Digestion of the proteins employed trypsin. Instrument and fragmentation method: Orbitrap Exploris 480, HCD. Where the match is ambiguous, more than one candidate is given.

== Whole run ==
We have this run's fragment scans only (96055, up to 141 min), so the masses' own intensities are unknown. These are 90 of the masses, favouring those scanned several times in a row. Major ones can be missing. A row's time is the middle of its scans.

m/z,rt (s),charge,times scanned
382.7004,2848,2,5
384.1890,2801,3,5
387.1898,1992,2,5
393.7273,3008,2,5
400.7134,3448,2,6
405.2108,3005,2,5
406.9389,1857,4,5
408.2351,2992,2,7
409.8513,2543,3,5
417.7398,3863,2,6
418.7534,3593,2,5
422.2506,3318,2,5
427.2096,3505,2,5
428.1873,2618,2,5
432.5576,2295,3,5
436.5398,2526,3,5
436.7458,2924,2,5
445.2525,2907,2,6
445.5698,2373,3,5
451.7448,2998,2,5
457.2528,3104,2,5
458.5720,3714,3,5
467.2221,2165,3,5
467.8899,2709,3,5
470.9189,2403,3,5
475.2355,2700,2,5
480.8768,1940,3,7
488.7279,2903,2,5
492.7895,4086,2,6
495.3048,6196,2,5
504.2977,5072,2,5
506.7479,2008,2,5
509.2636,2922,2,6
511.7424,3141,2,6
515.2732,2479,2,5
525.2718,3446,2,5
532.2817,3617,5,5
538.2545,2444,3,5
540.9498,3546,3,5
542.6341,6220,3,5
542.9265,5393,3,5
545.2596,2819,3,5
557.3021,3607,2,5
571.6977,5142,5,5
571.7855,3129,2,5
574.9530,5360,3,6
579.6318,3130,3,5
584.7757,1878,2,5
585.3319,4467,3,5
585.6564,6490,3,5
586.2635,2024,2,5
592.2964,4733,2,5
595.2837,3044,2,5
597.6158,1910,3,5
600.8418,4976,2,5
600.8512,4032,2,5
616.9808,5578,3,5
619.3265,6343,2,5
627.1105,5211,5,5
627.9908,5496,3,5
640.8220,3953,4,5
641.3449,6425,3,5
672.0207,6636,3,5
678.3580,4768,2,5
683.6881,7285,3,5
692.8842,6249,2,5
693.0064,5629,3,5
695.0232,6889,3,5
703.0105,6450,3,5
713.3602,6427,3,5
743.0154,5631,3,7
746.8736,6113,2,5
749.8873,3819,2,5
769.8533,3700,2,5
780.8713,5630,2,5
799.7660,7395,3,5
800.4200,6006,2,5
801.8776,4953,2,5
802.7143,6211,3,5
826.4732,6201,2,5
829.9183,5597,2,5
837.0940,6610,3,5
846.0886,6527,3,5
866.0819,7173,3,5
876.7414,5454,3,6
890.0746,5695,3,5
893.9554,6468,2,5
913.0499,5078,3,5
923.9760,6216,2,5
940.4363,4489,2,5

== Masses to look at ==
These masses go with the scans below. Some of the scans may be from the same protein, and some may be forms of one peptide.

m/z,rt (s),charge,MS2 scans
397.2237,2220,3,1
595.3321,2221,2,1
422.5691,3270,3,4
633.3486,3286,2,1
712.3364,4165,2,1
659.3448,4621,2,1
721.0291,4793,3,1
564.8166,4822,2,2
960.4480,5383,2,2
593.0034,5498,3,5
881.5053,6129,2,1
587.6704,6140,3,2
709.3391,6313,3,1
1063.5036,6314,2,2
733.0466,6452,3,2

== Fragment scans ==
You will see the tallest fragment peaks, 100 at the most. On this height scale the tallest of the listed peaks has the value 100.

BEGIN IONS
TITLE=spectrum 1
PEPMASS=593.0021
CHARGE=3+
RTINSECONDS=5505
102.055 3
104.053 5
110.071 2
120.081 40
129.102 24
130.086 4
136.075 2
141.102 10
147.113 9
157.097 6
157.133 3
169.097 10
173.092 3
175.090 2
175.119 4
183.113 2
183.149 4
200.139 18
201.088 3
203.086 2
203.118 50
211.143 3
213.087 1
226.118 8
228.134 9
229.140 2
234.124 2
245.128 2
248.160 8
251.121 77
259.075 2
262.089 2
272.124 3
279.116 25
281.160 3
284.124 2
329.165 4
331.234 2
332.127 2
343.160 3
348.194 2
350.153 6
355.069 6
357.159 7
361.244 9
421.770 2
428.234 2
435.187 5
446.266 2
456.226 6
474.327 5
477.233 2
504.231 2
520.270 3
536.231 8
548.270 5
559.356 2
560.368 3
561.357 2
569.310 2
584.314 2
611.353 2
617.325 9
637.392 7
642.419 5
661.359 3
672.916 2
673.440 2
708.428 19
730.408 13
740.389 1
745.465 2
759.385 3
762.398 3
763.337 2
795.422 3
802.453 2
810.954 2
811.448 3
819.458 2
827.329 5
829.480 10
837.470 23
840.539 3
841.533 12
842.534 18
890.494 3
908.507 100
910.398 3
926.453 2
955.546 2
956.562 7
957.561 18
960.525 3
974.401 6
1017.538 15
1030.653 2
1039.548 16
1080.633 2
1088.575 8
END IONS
What each peak is:
mz,ion
147.113,y1
248.160,y2
361.244,y3
642.419,y6
672.916,y12(2+)
810.954,y14(2+)
157.097,b2
130.086,y1-17
129.102,a2
102.055,Imm-E
104.053,Imm-M
120.081,Imm-F
Ranked matches:
- GVEM(+15.99)QSVFLKPLAITK 90%
Probably co-isolated: FMAEAYILTK, 2+, precursor 593.81. Ions: b2 279.116, b3 350.153, y4 474.327, y5 637.392, y6 708.428, y7 837.470, y8 908.507, y9 1039.548

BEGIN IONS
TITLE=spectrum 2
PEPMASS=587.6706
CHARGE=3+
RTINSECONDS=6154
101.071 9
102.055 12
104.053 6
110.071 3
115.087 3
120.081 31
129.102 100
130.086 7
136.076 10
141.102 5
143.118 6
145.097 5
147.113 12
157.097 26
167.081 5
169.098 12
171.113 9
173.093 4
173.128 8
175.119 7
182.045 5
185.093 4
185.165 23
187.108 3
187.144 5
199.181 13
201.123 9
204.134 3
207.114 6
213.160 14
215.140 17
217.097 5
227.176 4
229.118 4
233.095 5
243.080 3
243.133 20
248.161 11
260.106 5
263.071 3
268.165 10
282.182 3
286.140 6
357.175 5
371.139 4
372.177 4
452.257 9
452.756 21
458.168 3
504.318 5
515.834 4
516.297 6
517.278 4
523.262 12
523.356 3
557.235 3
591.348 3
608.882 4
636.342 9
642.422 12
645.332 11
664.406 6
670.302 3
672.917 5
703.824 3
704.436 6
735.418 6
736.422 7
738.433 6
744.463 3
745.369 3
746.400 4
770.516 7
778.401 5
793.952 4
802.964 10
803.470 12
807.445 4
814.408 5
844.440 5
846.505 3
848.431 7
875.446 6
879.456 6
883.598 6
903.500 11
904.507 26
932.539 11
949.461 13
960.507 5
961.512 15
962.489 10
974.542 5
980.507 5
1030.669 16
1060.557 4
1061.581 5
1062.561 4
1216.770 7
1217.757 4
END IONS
Compared with scan 1, this peptide measures about 15.99 Da lighter. Recurring here: that scan's b2, y1, y2, y6 and y12(2+). Moved by the same mass, divided by the ion's charge: that scan's y14(2+) to 802.964.
What each peak is:
mz,ion
147.113,y1
248.161,y2
642.422,y6
770.516,y7
883.598,y8
1030.669,y9
515.834,y9(2+)
1216.770,y11
608.882,y11(2+)
672.917,y12(2+)
738.433,y13(2+)
802.964,y14(2+)
157.097,b2
286.140,b3
130.086,y1-17
664.406,y12-17(2+)
793.952,y14-18(2+)
129.102,a2
282.182,PLA internal
101.071,Imm-Q
102.055,Imm-E
104.053,Imm-M
120.081,Imm-F
803.470,y14(2+) iso1
Ranked matches:
- GVEMQSVFLKPLAITK 99%

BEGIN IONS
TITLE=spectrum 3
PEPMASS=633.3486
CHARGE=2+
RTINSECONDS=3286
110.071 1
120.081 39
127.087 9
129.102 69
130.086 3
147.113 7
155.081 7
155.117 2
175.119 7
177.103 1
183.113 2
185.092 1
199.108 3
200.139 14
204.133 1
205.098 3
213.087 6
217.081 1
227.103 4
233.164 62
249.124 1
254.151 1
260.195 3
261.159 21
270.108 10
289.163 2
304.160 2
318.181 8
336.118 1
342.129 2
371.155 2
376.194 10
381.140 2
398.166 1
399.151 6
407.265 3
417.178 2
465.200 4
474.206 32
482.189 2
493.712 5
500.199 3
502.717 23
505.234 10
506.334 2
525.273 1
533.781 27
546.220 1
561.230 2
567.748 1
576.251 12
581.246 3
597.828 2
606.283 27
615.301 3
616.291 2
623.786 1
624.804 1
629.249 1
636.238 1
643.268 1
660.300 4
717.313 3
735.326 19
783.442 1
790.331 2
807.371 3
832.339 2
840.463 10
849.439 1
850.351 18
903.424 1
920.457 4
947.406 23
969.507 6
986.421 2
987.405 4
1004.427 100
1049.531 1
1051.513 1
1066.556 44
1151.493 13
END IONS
What each peak is:
mz,ion
147.113,y1
260.195,y2
407.265,y3
506.334,y4
783.442,y6
840.463,y7
969.507,y8
1066.556,y9
533.781,y9(2+)
597.828,y10(2+)
200.139,b2
129.102,y1-18
130.086,y1-17
1049.531,y9-17
525.273,y9-17(2+)
183.113,b2-17
398.166,PEGN internal
561.230,PEGNY internal
660.300,PEGNYV internal
120.081,Imm-F
Ranked matches:
- AKPEGNYVFIK 99%
Probably co-isolated: IFGPDETESNR, 2+, precursor 632.79. Ions: y1 175.119, b2 261.159, y2 289.163, b3 318.181, y3 376.194, y4 505.234, y5 606.283, y6 735.326, y7 850.351, y8 947.406, y9 1004.427, y10 1151.493

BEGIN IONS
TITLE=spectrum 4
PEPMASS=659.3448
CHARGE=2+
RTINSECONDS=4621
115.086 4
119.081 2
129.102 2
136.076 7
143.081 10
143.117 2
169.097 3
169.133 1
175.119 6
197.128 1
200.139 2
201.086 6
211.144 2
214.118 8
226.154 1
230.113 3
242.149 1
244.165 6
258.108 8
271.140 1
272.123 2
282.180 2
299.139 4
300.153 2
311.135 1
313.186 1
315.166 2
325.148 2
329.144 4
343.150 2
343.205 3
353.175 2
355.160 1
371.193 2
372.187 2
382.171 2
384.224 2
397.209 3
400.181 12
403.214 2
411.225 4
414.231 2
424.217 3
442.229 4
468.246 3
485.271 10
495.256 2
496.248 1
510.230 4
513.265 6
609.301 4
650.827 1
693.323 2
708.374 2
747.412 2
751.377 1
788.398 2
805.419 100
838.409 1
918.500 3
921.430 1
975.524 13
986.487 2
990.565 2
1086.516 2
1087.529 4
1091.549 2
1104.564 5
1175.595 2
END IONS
What each peak is:
mz,ion
175.119,y1
510.230,y4
609.301,y5
805.419,y7
403.214,y7(2+)
918.500,y8
975.524,y9
1104.564,y10
1175.595,y11
143.081,b2
214.118,b3
400.181,b5
513.265,b6
788.398,y7-17
325.148,b4-18
382.171,b5-18
495.256,b6-18
115.086,a2
372.187,a5
485.271,a6
650.827,precursor-17(2+)
169.133,PV-28 internal
197.128,PV internal
201.086,AE internal
211.144,IP internal
258.108,AEG internal
272.123,AAE internal
300.153,EGI internal
329.144,AAEG internal
371.193,AEGI internal
397.209,EGIP internal
136.076,Imm-Y
Ranked matches:
- AAAEGIPVVGYDR 99%

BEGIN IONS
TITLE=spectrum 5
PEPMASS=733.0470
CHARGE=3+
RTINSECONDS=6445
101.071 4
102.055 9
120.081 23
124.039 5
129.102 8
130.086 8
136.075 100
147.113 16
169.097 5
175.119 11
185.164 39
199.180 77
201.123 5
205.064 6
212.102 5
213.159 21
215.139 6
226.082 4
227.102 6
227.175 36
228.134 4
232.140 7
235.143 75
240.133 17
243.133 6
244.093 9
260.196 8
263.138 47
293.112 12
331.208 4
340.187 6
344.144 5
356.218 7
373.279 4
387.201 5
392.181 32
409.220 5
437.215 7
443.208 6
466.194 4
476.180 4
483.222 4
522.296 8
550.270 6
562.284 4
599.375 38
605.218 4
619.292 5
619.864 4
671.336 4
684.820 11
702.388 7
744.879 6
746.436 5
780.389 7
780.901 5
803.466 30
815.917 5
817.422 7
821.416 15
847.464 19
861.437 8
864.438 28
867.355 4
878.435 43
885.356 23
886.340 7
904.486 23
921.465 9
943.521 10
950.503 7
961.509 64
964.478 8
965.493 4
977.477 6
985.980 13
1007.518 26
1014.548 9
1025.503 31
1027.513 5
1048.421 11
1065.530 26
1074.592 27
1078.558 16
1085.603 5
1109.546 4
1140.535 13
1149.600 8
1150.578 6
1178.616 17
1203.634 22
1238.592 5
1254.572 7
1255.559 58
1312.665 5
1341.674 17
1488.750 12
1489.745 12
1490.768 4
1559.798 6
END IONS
What each peak is:
mz,ion
175.119,y1
232.140,y2
331.208,y3
702.388,y6
817.422,y7
964.478,y8
1065.530,y9
1178.616,y10
1341.674,y11
671.336,y11(2+)
1488.750,y12
744.879,y12(2+)
1559.798,y13
780.389,y13(2+)
815.917,y14(2+)
864.438,y15(2+)
921.465,y16(2+)
985.980,y17(2+)
227.175,b2
356.218,b3
977.477,y17-17(2+)
199.180,a2
240.133,PAA internal
387.201,PAAF internal
102.055,Imm-E
120.081,Imm-F
136.075,Imm-Y
1489.745,y12 iso1
Ranked matches:
- LIENPAAFYITFDNKEVGR 99%
Probably co-isolated: YVEGGSYEYAAGM(+15.99)GFPELIK, 3+, precursor 733.00. Ions: y1 147.113, y2 260.196, b2 263.138, y3 373.279, b3 392.181, y5 599.375, y7 803.466, b8 885.356, y8 950.503, y9 1007.518, b9 1048.421, y10 1078.558, y11 1149.600, y12 1312.665

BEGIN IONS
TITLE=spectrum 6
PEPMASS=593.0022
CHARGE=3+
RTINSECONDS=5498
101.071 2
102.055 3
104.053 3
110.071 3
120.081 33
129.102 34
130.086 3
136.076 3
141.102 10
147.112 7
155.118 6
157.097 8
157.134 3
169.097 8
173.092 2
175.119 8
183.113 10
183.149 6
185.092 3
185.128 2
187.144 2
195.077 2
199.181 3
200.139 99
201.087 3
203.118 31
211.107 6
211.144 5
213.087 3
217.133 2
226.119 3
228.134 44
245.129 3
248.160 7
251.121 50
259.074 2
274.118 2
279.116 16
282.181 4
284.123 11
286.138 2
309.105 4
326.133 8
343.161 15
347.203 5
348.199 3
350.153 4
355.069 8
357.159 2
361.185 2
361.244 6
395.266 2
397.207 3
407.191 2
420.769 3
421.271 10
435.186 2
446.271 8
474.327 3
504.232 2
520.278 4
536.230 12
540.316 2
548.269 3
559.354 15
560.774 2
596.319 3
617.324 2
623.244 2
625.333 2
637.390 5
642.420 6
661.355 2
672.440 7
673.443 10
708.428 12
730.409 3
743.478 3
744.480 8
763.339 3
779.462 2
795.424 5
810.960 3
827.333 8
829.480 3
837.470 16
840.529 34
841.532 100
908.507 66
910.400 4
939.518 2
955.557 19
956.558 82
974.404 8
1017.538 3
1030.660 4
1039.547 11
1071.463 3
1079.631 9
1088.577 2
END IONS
The same precursor as scan 1 and at about the same time. Shared peaks include that scan's b2, y1, y2, y3, y6 and y14(2+).
What each peak is:
mz,ion
147.112,y1
248.160,y2
361.244,y3
642.420,y6
1030.660,y9
810.960,y14(2+)
157.097,b2
286.138,b3
130.086,y1-17
129.102,a2
101.071,Imm-Q
102.055,Imm-E
104.053,Imm-M
120.081,Imm-F
Ranked matches:
- GVEM(+15.99)QSVFLKPLAITK 90%
Probably co-isolated: NIDPAILVTAR, 2+, precursor 591.84. Ions: y1 175.119, b2 228.134, b3 343.161, y3 347.203, y4 446.271, y5 559.354, y6 672.440, y7 743.478, y8 840.529, y9 955.557

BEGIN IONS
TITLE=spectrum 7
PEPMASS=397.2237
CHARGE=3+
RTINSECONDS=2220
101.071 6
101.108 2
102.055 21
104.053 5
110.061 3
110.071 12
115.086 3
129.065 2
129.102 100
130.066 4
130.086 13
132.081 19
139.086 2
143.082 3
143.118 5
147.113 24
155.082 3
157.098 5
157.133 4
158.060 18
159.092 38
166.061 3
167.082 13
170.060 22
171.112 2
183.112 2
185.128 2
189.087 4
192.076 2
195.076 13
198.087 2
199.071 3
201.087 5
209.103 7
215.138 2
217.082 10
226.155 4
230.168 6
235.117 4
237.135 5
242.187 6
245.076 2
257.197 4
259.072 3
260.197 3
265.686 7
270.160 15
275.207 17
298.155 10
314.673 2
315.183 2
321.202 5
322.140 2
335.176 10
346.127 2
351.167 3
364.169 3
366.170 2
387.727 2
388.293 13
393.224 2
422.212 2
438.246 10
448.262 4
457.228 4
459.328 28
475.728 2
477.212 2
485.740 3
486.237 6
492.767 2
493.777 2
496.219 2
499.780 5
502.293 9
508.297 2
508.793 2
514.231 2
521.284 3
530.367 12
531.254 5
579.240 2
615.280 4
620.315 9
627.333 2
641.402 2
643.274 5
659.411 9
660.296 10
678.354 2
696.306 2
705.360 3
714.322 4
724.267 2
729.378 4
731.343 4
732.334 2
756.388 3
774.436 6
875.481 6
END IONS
What each peak is:
mz,ion
147.113,y1
275.207,y2
388.293,y3
459.328,y4
230.168,y4(2+)
530.367,y5
265.686,y5(2+)
659.411,y6
774.436,y7
387.727,y7(2+)
875.481,y8
438.246,y8(2+)
502.293,y9(2+)
315.183,b2
531.254,b4
660.296,b5
731.343,b6
366.170,b6(2+)
129.102,y1-18
130.086,y1-17
257.197,y2-18
641.402,y6-18
321.202,y6-18(2+)
493.777,y9-17(2+)
298.155,b2-17
514.231,b4-17
643.274,b5-17
322.140,b5-17(2+)
714.322,b6-17
346.127,TDE internal
101.108,Imm-K
102.055,Imm-E
159.092,Imm-W
Ranked matches:
- WKTDEAAIKK 99%

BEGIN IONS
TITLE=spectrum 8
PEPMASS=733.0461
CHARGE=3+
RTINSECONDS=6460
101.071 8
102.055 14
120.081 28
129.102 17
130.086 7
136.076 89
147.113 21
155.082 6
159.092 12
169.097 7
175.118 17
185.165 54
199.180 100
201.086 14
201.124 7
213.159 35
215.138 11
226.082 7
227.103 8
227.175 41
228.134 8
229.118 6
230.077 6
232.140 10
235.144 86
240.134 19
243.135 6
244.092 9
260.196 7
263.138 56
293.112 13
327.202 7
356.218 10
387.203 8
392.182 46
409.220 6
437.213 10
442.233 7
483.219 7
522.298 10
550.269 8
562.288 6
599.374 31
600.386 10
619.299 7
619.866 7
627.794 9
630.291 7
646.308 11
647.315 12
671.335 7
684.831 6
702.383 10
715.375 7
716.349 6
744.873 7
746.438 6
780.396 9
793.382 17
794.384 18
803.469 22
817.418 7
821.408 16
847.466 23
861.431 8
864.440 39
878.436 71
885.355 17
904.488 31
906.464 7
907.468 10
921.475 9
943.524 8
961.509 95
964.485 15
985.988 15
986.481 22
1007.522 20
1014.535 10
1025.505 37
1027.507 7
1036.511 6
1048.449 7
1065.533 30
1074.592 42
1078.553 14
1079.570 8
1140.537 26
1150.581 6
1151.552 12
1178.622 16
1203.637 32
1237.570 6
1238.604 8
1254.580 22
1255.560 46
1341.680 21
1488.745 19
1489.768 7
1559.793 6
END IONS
The same precursor as scan 5 and at about the same time. Recurring here: scan 5's y11(2+), y12, y12(2+), y13, y13(2+), y15(2+), y16(2+) and y17(2+).
What each peak is:
mz,ion
175.118,y1
232.140,y2
702.383,y6
817.418,y7
964.485,y8
1065.533,y9
1178.622,y10
1341.680,y11
671.335,y11(2+)
1488.745,y12
744.873,y12(2+)
1559.793,y13
780.396,y13(2+)
864.440,y15(2+)
921.475,y16(2+)
985.988,y17(2+)
227.175,b2
356.218,b3
442.233,y4-18
199.180,a2
240.134,PAA internal
387.203,PAAF internal
550.269,PAAFY internal
102.055,Imm-E
120.081,Imm-F
136.076,Imm-Y
986.481,y17(2+) iso1
Ranked matches:
- LIENPAAFYITFDNKEVGR 99%
Probably co-isolated: VYELGGPEVLSFR, 2+, precursor 733.39. Ions: b2 263.138, b3 392.182, y3 409.220, b5 562.288, y7 847.466, y8 904.488, y9 961.509, y10 1074.592, y11 1203.637

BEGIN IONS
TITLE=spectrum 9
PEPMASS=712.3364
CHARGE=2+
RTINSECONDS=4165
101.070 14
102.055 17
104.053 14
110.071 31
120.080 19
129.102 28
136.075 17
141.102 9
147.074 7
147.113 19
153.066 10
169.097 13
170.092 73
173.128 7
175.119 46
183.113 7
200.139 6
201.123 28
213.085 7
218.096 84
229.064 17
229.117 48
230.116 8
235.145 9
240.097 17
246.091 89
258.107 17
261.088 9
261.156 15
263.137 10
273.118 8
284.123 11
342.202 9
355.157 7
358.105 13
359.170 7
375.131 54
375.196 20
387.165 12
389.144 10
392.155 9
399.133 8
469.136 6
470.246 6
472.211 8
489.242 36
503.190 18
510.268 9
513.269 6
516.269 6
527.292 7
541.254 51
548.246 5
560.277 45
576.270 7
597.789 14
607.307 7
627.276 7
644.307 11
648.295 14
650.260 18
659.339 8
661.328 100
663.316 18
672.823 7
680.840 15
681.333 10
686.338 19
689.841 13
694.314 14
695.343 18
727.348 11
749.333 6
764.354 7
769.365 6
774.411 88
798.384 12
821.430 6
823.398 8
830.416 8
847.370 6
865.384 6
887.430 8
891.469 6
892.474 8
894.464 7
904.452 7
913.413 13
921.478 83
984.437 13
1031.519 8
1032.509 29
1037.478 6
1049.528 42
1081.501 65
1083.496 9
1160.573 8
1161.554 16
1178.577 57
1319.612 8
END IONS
What each peak is:
mz,ion
147.113,y1
261.156,y2
375.196,y3
489.242,y4
560.277,y5
661.328,y6
774.411,y7
921.478,y8
1049.528,y9
1178.577,y10
246.091,b2
375.131,b3
503.190,b4
650.260,b5
129.102,y1-18
472.211,y4-17
644.307,y6-17
904.452,y8-17
1031.519,y9-18
1032.509,y9-17
516.269,y9-18(2+)
1160.573,y10-18
1161.554,y10-17
229.064,b2-17
358.105,b3-17
847.370,b7-17
218.096,a2
240.097,EQ-18 internal
258.107,EQ internal
261.088,ME internal
101.070,Imm-Q
102.055,Imm-E
104.053,Imm-M
120.080,Imm-F
Ranked matches:
- NMEQFLTANNNK 99%

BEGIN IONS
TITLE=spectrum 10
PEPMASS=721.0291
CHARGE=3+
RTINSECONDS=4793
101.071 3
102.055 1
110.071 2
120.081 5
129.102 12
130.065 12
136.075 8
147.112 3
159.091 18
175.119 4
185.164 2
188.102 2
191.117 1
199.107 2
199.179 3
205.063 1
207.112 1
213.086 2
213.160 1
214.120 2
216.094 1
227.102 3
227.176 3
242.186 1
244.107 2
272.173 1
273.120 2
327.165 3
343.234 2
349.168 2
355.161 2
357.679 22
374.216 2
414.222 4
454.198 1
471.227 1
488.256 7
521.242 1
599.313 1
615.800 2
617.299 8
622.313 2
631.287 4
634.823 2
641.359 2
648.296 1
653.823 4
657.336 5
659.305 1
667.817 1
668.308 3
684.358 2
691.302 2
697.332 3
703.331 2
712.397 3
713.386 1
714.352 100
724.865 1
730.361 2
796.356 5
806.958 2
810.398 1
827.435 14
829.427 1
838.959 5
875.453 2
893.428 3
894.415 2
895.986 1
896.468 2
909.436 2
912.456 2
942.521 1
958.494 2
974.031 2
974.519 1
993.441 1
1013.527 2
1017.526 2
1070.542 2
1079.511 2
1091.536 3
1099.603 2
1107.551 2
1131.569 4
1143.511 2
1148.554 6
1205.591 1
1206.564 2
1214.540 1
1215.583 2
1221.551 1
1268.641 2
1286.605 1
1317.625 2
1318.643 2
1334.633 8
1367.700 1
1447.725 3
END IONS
What each peak is:
mz,ion
175.119,y1
374.216,y3
488.256,y4
617.299,y5
714.352,y6
357.679,y6(2+)
827.435,y7
414.222,y7(2+)
1070.542,y9
1286.605,y11
242.186,b2
641.359,b6
712.397,b7
875.453,b8
1091.536,b10
1148.554,b11
1334.633,b12
667.817,b12(2+)
1447.725,b13
471.227,y4-17
697.332,y6-17
349.168,y6-17(2+)
894.415,y16-18(2+)
958.494,b9-18
659.305,b12-17(2+)
199.107,PE-28 internal
214.120,NV internal
227.102,PE internal
244.107,GW internal
101.071,Imm-Q
102.055,Imm-E
136.075,Imm-Y
159.091,Imm-W
Ranked matches:
- IKNVGEAYTDGWLPENAQR 99%

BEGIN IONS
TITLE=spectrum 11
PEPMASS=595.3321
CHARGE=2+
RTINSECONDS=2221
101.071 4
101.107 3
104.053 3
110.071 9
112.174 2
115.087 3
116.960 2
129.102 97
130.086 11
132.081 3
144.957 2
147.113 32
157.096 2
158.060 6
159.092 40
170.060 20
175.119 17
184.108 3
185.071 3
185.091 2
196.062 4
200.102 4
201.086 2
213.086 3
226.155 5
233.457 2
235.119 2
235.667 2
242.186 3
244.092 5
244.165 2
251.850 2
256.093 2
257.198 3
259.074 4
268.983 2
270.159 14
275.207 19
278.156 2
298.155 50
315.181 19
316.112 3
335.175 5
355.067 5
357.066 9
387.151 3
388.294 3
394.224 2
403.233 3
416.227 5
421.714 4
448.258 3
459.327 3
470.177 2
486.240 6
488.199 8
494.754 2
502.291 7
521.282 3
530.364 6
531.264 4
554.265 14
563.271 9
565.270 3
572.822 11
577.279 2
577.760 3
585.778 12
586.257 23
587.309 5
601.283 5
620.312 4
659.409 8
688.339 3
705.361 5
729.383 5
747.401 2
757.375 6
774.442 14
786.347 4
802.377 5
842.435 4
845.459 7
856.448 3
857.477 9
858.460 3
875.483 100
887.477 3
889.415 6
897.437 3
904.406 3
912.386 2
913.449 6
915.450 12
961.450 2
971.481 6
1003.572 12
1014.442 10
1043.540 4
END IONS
Same neutral mass as scan 7, at another charge and at about the same time. Shared peaks include that scan's y2, y3, y4, y5, y6, y7, y8 and y9(2+).
What each peak is:
mz,ion
147.113,y1
275.207,y2
388.294,y3
459.327,y4
530.364,y5
659.409,y6
774.442,y7
875.483,y8
1003.572,y9
502.291,y9(2+)
315.181,b2
416.227,b3
531.264,b4
802.377,b7
915.450,b8
1043.540,b9
129.102,y1-18
130.086,y1-17
257.198,y2-18
857.477,y8-18
858.460,y8-17
298.155,b2-17
897.437,b8-18
201.086,EA internal
242.186,IK internal
316.112,DEA internal
387.151,DEAA internal
101.107,Imm-K
159.092,Imm-W
Ranked matches:
- WKTDEAAIKK 99%
Probably co-isolated: EM(+15.99)AHQELGMK, 2+, precursor 595.27. Ions: y3 335.175, y4 448.258, y6 705.361, b8 912.386, y8 913.449

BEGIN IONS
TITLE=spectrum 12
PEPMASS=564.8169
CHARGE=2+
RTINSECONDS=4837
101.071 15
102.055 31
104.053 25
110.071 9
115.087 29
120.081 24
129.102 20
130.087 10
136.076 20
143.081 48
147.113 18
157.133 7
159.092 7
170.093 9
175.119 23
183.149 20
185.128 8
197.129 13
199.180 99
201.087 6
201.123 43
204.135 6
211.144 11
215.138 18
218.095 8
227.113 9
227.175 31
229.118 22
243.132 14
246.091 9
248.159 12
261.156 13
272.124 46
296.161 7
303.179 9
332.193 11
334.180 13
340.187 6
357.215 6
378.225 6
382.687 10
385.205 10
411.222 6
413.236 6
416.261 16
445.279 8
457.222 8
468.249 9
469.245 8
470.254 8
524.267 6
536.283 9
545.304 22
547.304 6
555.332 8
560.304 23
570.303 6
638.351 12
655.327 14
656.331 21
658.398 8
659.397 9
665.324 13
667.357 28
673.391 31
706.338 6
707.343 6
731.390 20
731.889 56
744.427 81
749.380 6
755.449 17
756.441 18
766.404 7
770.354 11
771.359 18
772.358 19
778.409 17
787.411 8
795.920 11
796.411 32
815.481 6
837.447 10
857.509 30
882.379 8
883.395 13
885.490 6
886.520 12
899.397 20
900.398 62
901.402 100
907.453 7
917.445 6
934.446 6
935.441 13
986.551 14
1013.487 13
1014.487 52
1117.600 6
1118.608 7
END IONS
What each peak is:
mz,ion
147.113,y1
204.135,y2
261.156,y3
332.193,y4
445.279,y5
560.304,y6
673.391,y7
744.427,y8
857.509,y9
986.551,y10
143.081,b2
272.124,b3
385.205,b4
129.102,y1-18
130.087,y1-17
115.087,a2
357.215,a4
102.055,Imm-E
Ranked matches:
- AAEIALDLAGGK 99%
Probably co-isolated: VEGMRPYTPLELAGR, 3+, precursor 563.63. Ions: y1 175.119, b2 229.118, y3 303.179, y4 416.261, y5 545.304, b8 934.446

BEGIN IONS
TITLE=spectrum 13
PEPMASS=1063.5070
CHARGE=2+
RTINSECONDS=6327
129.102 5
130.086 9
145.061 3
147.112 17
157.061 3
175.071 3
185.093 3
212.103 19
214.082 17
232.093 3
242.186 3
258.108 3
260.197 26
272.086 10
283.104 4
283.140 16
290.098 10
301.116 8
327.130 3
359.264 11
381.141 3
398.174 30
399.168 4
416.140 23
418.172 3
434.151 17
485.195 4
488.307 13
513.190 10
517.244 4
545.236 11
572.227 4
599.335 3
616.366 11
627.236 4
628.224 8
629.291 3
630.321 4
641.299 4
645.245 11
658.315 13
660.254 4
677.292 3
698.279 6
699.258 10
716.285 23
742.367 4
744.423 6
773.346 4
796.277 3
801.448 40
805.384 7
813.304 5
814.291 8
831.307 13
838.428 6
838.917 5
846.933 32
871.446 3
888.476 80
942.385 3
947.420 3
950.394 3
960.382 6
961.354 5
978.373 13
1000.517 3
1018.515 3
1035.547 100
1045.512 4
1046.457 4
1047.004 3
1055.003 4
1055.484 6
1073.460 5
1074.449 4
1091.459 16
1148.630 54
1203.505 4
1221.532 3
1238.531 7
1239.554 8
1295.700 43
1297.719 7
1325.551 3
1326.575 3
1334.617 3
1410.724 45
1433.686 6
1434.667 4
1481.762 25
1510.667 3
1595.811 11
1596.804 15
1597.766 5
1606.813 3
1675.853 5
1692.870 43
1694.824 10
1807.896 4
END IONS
What each peak is:
mz,ion
147.112,y1
260.197,y2
359.264,y3
488.307,y4
616.366,y5
744.423,y6
801.448,y7
888.476,y8
1035.547,y9
1148.630,y10
1295.700,y11
1410.724,y12
1481.762,y13
1595.811,y14
1692.870,y15
846.933,y15(2+)
1807.896,y16
145.061,b2
232.093,b3
434.151,b5
645.245,b7
716.285,b8
831.307,b9
978.373,b10
1091.459,b11
1238.531,b12
1325.551,b13
129.102,y1-18
130.086,y1-17
242.186,y2-18
599.335,y5-17
871.446,y8-17
1018.515,y9-17
1675.853,y15-17
838.428,y15-17(2+)
214.082,b3-18
301.116,b4-18
416.140,b5-18
513.190,b6-18
627.236,b7-18
628.224,b7-17
698.279,b8-18
699.258,b8-17
813.304,b9-18
814.291,b9-17
961.354,b10-17
1073.460,b11-18
1074.449,b11-17
1055.003,precursor-17(2+)
157.061,SS-18 internal
175.071,SS internal
212.103,PN internal
258.108,QE internal
272.086,SSD-18 internal
283.140,PNA internal
290.098,SSD internal
327.130,DPN internal
545.236,PNADF internal
658.315,PNADFL internal
1596.804,y14 iso1
Ranked matches:
- GSSSDPNADFLFSGQQEVLK 99%

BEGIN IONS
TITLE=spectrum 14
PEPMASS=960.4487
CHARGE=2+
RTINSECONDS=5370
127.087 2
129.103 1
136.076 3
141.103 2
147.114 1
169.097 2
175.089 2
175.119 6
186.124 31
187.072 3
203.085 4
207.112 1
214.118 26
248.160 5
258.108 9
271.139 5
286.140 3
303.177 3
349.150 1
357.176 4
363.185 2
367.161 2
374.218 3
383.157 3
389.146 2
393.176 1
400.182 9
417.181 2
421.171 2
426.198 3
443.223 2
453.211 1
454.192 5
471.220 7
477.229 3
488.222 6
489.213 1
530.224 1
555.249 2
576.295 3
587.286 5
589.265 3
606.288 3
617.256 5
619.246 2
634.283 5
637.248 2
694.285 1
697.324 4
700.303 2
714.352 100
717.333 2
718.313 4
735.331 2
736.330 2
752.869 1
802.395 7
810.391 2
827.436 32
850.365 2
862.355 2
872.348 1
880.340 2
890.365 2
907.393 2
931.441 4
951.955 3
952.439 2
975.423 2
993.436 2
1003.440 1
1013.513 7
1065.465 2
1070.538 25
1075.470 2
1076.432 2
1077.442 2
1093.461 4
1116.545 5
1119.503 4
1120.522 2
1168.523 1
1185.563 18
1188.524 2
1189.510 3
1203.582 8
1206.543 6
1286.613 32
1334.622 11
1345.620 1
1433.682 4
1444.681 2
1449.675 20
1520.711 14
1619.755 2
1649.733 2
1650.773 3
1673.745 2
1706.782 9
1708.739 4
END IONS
Compared with scan 10, the neutral mass is about 241.18 Da lighter. Shared peaks include that scan's y1, y3, y6, y7, y9 and y11. Shifted by that mass: scan 10's b6 to 400.182 (b4 here), b7 to 471.220 (b5 here), b8 to 634.283 (b6 here), b12 to 1093.461 (b10 here), b13 to 1206.543 (b11 here).
What each peak is:
mz,ion
175.119,y1
303.177,y2
374.218,y3
714.352,y6
827.436,y7
1013.513,y8
1070.538,y9
1185.563,y10
1286.613,y11
1449.675,y12
1520.711,y13
1706.782,y15
214.118,b2
271.139,b3
400.182,b4
471.220,b5
634.283,b6
735.331,b7
1093.461,b10
1206.543,b11
697.324,y6-17
383.157,b4-17
453.211,b5-18
454.192,b5-17
617.256,b6-17
1076.432,b10-17
1188.524,b11-18
1189.510,b11-17
186.124,a2
443.223,a5
606.288,a6
1065.465,a10
187.072,GE internal
258.108,GEA internal
286.140,VGE internal
357.176,VGEA internal
421.171,GEAY internal
136.076,Imm-Y
1077.442,b10-17 iso1
Ranked matches:
- NVGEAYTDGWLPENAQR 99%

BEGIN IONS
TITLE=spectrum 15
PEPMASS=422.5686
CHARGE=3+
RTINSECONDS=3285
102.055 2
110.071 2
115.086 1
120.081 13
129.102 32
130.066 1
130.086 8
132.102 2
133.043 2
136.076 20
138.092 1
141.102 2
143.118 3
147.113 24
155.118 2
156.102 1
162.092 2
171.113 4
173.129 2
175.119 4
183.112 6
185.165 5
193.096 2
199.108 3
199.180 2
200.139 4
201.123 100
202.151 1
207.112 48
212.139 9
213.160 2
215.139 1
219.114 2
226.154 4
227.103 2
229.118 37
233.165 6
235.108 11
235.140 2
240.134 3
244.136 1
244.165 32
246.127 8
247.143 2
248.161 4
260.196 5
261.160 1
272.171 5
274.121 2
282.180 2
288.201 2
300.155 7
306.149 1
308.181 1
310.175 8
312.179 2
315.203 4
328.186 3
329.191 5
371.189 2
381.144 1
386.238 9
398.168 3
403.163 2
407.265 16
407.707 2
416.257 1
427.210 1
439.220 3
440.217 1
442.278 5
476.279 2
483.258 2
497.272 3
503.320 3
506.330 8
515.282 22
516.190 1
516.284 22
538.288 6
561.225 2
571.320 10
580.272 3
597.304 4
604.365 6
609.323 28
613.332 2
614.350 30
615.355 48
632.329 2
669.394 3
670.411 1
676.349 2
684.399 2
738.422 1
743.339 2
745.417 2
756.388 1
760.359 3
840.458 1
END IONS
The same neutral mass as scan 3, in a different charge state and at about the same time. Recurring here: scan 3's b2, y1, y2, y3, y4 and y7.
What each peak is:
mz,ion
147.113,y1
260.196,y2
407.265,y3
506.330,y4
669.394,y5
840.458,y7
200.139,b2
483.258,b5
597.304,b6
760.359,b7
129.102,y1-18
130.086,y1-17
183.112,b2-17
580.272,b6-17
743.339,b7-17
102.055,Imm-E
120.081,Imm-F
136.076,Imm-Y
Ranked matches:
- AKPEGNYVFIK 99%
Probably co-isolated: DLVEAAPK, 2+, precursor 421.73. Ions: b2 229.118, y2 244.165, y3 315.203, b3 328.186, y4 386.238, y5 515.282, y6 614.350

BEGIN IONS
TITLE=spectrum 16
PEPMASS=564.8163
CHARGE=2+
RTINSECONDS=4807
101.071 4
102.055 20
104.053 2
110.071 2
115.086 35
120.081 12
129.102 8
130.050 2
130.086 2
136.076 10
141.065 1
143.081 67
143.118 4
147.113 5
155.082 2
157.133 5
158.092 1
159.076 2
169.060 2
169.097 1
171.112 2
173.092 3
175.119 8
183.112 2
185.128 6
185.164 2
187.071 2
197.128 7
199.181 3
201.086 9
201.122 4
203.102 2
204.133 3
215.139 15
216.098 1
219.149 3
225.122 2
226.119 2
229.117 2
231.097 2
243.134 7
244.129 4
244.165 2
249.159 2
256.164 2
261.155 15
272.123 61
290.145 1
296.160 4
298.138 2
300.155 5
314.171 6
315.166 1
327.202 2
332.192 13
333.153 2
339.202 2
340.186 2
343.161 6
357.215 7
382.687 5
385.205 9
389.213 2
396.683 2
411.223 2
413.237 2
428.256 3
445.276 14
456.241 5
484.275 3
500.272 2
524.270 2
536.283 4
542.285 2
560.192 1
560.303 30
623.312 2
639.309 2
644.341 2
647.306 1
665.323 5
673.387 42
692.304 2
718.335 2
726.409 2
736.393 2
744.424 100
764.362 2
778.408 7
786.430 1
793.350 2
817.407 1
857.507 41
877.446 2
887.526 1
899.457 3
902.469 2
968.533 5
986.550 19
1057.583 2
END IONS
Same precursor as scan 12 and at about the same time. Shared peaks include that scan's y3, y4, y5, y6, y7, y8, y9 and y10.
What each peak is:
mz,ion
147.113,y1
204.133,y2
261.155,y3
332.192,y4
445.276,y5
560.303,y6
673.387,y7
744.424,y8
857.507,y9
986.550,y10
1057.583,y11
143.081,b2
272.123,b3
385.205,b4
456.241,b5
129.102,y1-18
130.086,y1-17
315.166,y4-17
726.409,y8-18
968.533,y10-18
115.086,a2
244.129,a3
357.215,a4
157.133,IA-28 internal
173.092,AE-28 internal
185.128,IA internal
201.086,AE internal
201.122,LD-28 internal
215.139,EI-28 internal
225.122,EI-18 internal
229.117,LD internal
243.134,EI internal
296.160,AEI-18 internal
300.155,ALD internal
314.171,AEI internal
413.237,IALD internal
102.055,Imm-E
Ranked matches:
- AAEIALDLAGGK 99%

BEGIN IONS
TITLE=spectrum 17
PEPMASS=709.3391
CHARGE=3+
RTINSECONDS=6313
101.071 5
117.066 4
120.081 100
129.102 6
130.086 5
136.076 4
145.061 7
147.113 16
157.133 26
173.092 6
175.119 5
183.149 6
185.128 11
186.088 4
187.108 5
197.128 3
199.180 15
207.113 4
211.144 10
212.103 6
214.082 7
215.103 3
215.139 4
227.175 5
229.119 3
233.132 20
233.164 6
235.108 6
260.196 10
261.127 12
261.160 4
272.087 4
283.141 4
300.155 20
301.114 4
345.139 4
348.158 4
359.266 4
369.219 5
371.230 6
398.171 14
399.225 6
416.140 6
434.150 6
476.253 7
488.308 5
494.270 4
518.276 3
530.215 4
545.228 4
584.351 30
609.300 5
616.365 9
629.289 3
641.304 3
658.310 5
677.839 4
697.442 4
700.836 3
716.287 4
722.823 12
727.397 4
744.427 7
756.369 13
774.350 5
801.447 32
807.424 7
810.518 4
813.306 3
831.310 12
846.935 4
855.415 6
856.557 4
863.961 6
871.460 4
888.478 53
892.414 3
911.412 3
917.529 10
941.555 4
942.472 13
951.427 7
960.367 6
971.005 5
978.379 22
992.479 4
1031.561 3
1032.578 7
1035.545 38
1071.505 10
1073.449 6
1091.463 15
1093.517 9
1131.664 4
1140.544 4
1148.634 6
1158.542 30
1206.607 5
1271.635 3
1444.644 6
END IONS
The same neutral mass as scan 13, at another charge and at about the same time. The peaks in common include scan 13's y4, y5, y6, y7, y8, y9, y10 and y15(2+).
What each peak is:
mz,ion
147.113,y1
260.196,y2
359.266,y3
488.308,y4
616.365,y5
744.427,y6
801.447,y7
888.478,y8
1035.545,y9
518.276,y9(2+)
1148.634,y10
846.935,y15(2+)
145.061,b2
434.150,b5
716.287,b8
831.310,b9
978.379,b10
1091.463,b11
129.102,y1-18
130.086,y1-17
727.397,y6-17
871.460,y8-17
214.082,b3-18
301.114,b4-18
416.140,b5-18
813.306,b9-18
960.367,b10-18
1073.449,b11-18
117.066,a2
186.088,NA internal
207.113,FS-28 internal
212.103,PN internal
229.119,EV internal
233.164,FL-28 internal
235.108,FS internal
261.160,FL internal
283.141,PNA internal
101.071,Imm-Q
120.081,Imm-F
Ranked matches:
- GSSSDPNADFLFSGQQEVLK 99%
Probably co-isolated: M(+15.99)LSESVFDAFTR, 2+, precursor 709.83. Ions: y1 175.119, b2 261.127, b3 348.158, y4 494.270, y5 609.300, y6 756.369, y8 942.472, y9 1071.505, y10 1158.542

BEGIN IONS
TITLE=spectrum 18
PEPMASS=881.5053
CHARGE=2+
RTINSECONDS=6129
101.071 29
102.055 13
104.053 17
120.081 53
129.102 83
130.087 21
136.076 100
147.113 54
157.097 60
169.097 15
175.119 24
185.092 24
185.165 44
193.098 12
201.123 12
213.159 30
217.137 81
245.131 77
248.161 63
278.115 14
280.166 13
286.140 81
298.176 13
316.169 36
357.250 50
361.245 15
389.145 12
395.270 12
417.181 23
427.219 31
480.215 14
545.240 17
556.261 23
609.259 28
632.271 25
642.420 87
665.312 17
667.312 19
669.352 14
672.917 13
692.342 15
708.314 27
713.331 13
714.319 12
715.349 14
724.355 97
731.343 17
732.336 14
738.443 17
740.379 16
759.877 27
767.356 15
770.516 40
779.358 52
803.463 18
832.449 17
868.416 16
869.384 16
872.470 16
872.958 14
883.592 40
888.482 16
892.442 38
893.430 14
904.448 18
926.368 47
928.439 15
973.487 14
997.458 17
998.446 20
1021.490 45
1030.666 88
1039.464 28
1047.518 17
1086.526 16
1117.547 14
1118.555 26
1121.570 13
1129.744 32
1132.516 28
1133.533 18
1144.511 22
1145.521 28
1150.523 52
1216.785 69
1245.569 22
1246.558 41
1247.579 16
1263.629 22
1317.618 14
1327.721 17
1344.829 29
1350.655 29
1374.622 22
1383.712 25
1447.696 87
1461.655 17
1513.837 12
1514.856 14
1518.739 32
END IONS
What each peak is:
mz,ion
147.113,y1
248.161,y2
361.245,y3
642.420,y6
770.516,y7
883.592,y8
1030.666,y9
1129.744,y10
1344.829,y12
672.917,y12(2+)
738.443,y13(2+)
157.097,b2
286.140,b3
417.181,b4
545.240,b5
632.271,b6
731.343,b7
1513.837,b14
130.087,y1-17
713.331,b7-18
714.319,b7-17
973.487,b9-18
129.102,a2
101.071,Imm-Q
102.055,Imm-E
104.053,Imm-M
120.081,Imm-F
Ranked matches:
- GVEMQSVFLKPLAITK picked at isotope +1 99%

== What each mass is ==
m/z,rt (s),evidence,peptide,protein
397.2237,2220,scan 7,WKTDEAAIKK,D-xylose-binding periplasmic protein (Q1MD64)
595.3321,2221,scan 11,WKTDEAAIKK,D-xylose-binding periplasmic protein (Q1MD64)
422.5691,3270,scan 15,AKPEGNYVFIK,D-xylose-binding periplasmic protein (Q1MD64)
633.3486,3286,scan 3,AKPEGNYVFIK,D-xylose-binding periplasmic protein (Q1MD64)
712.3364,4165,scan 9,NMEQFLTANNNK,D-xylose-binding periplasmic protein (Q1MD64)
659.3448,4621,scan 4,AAAEGIPVVGYDR,D-xylose-binding periplasmic protein (Q1MD64)
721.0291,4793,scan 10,IKNVGEAYTDGWLPENAQR,D-xylose-binding periplasmic protein (Q1MD64)
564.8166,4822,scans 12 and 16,AAEIALDLAGGK,D-xylose-binding periplasmic protein (Q1MD64)
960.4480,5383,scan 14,NVGEAYTDGWLPENAQR,D-xylose-binding periplasmic protein (Q1MD64)
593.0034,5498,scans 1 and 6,GVEM(+15.99)QSVFLKPLAITK,D-xylose-binding periplasmic protein (Q1MD64)
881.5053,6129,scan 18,GVEMQSVFLKPLAITK picked at isotope +1,D-xylose-binding periplasmic protein (Q1MD64)
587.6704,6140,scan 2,GVEMQSVFLKPLAITK,D-xylose-binding periplasmic protein (Q1MD64)
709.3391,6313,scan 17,GSSSDPNADFLFSGQQEVLK,D-xylose-binding periplasmic protein (Q1MD64)
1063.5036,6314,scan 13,GSSSDPNADFLFSGQQEVLK,D-xylose-binding periplasmic protein (Q1MD64)
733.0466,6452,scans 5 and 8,LIENPAAFYITFDNKEVGR,D-xylose-binding periplasmic protein (Q1MD64)

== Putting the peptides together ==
- Scans 1, 2, 3, 4, 5, 6, 7, 8, 9, 10, 11, 12, 13, 14, 15, 16, 17 and 18: 10 peptides of D-xylose-binding periplasmic protein (RL3624, Q1MD64, Rhizobium johnstonii). These scans cover residues 40-49, 102-133, 142-172, 180-210, 273-284 and 301-316 of its 346 residues.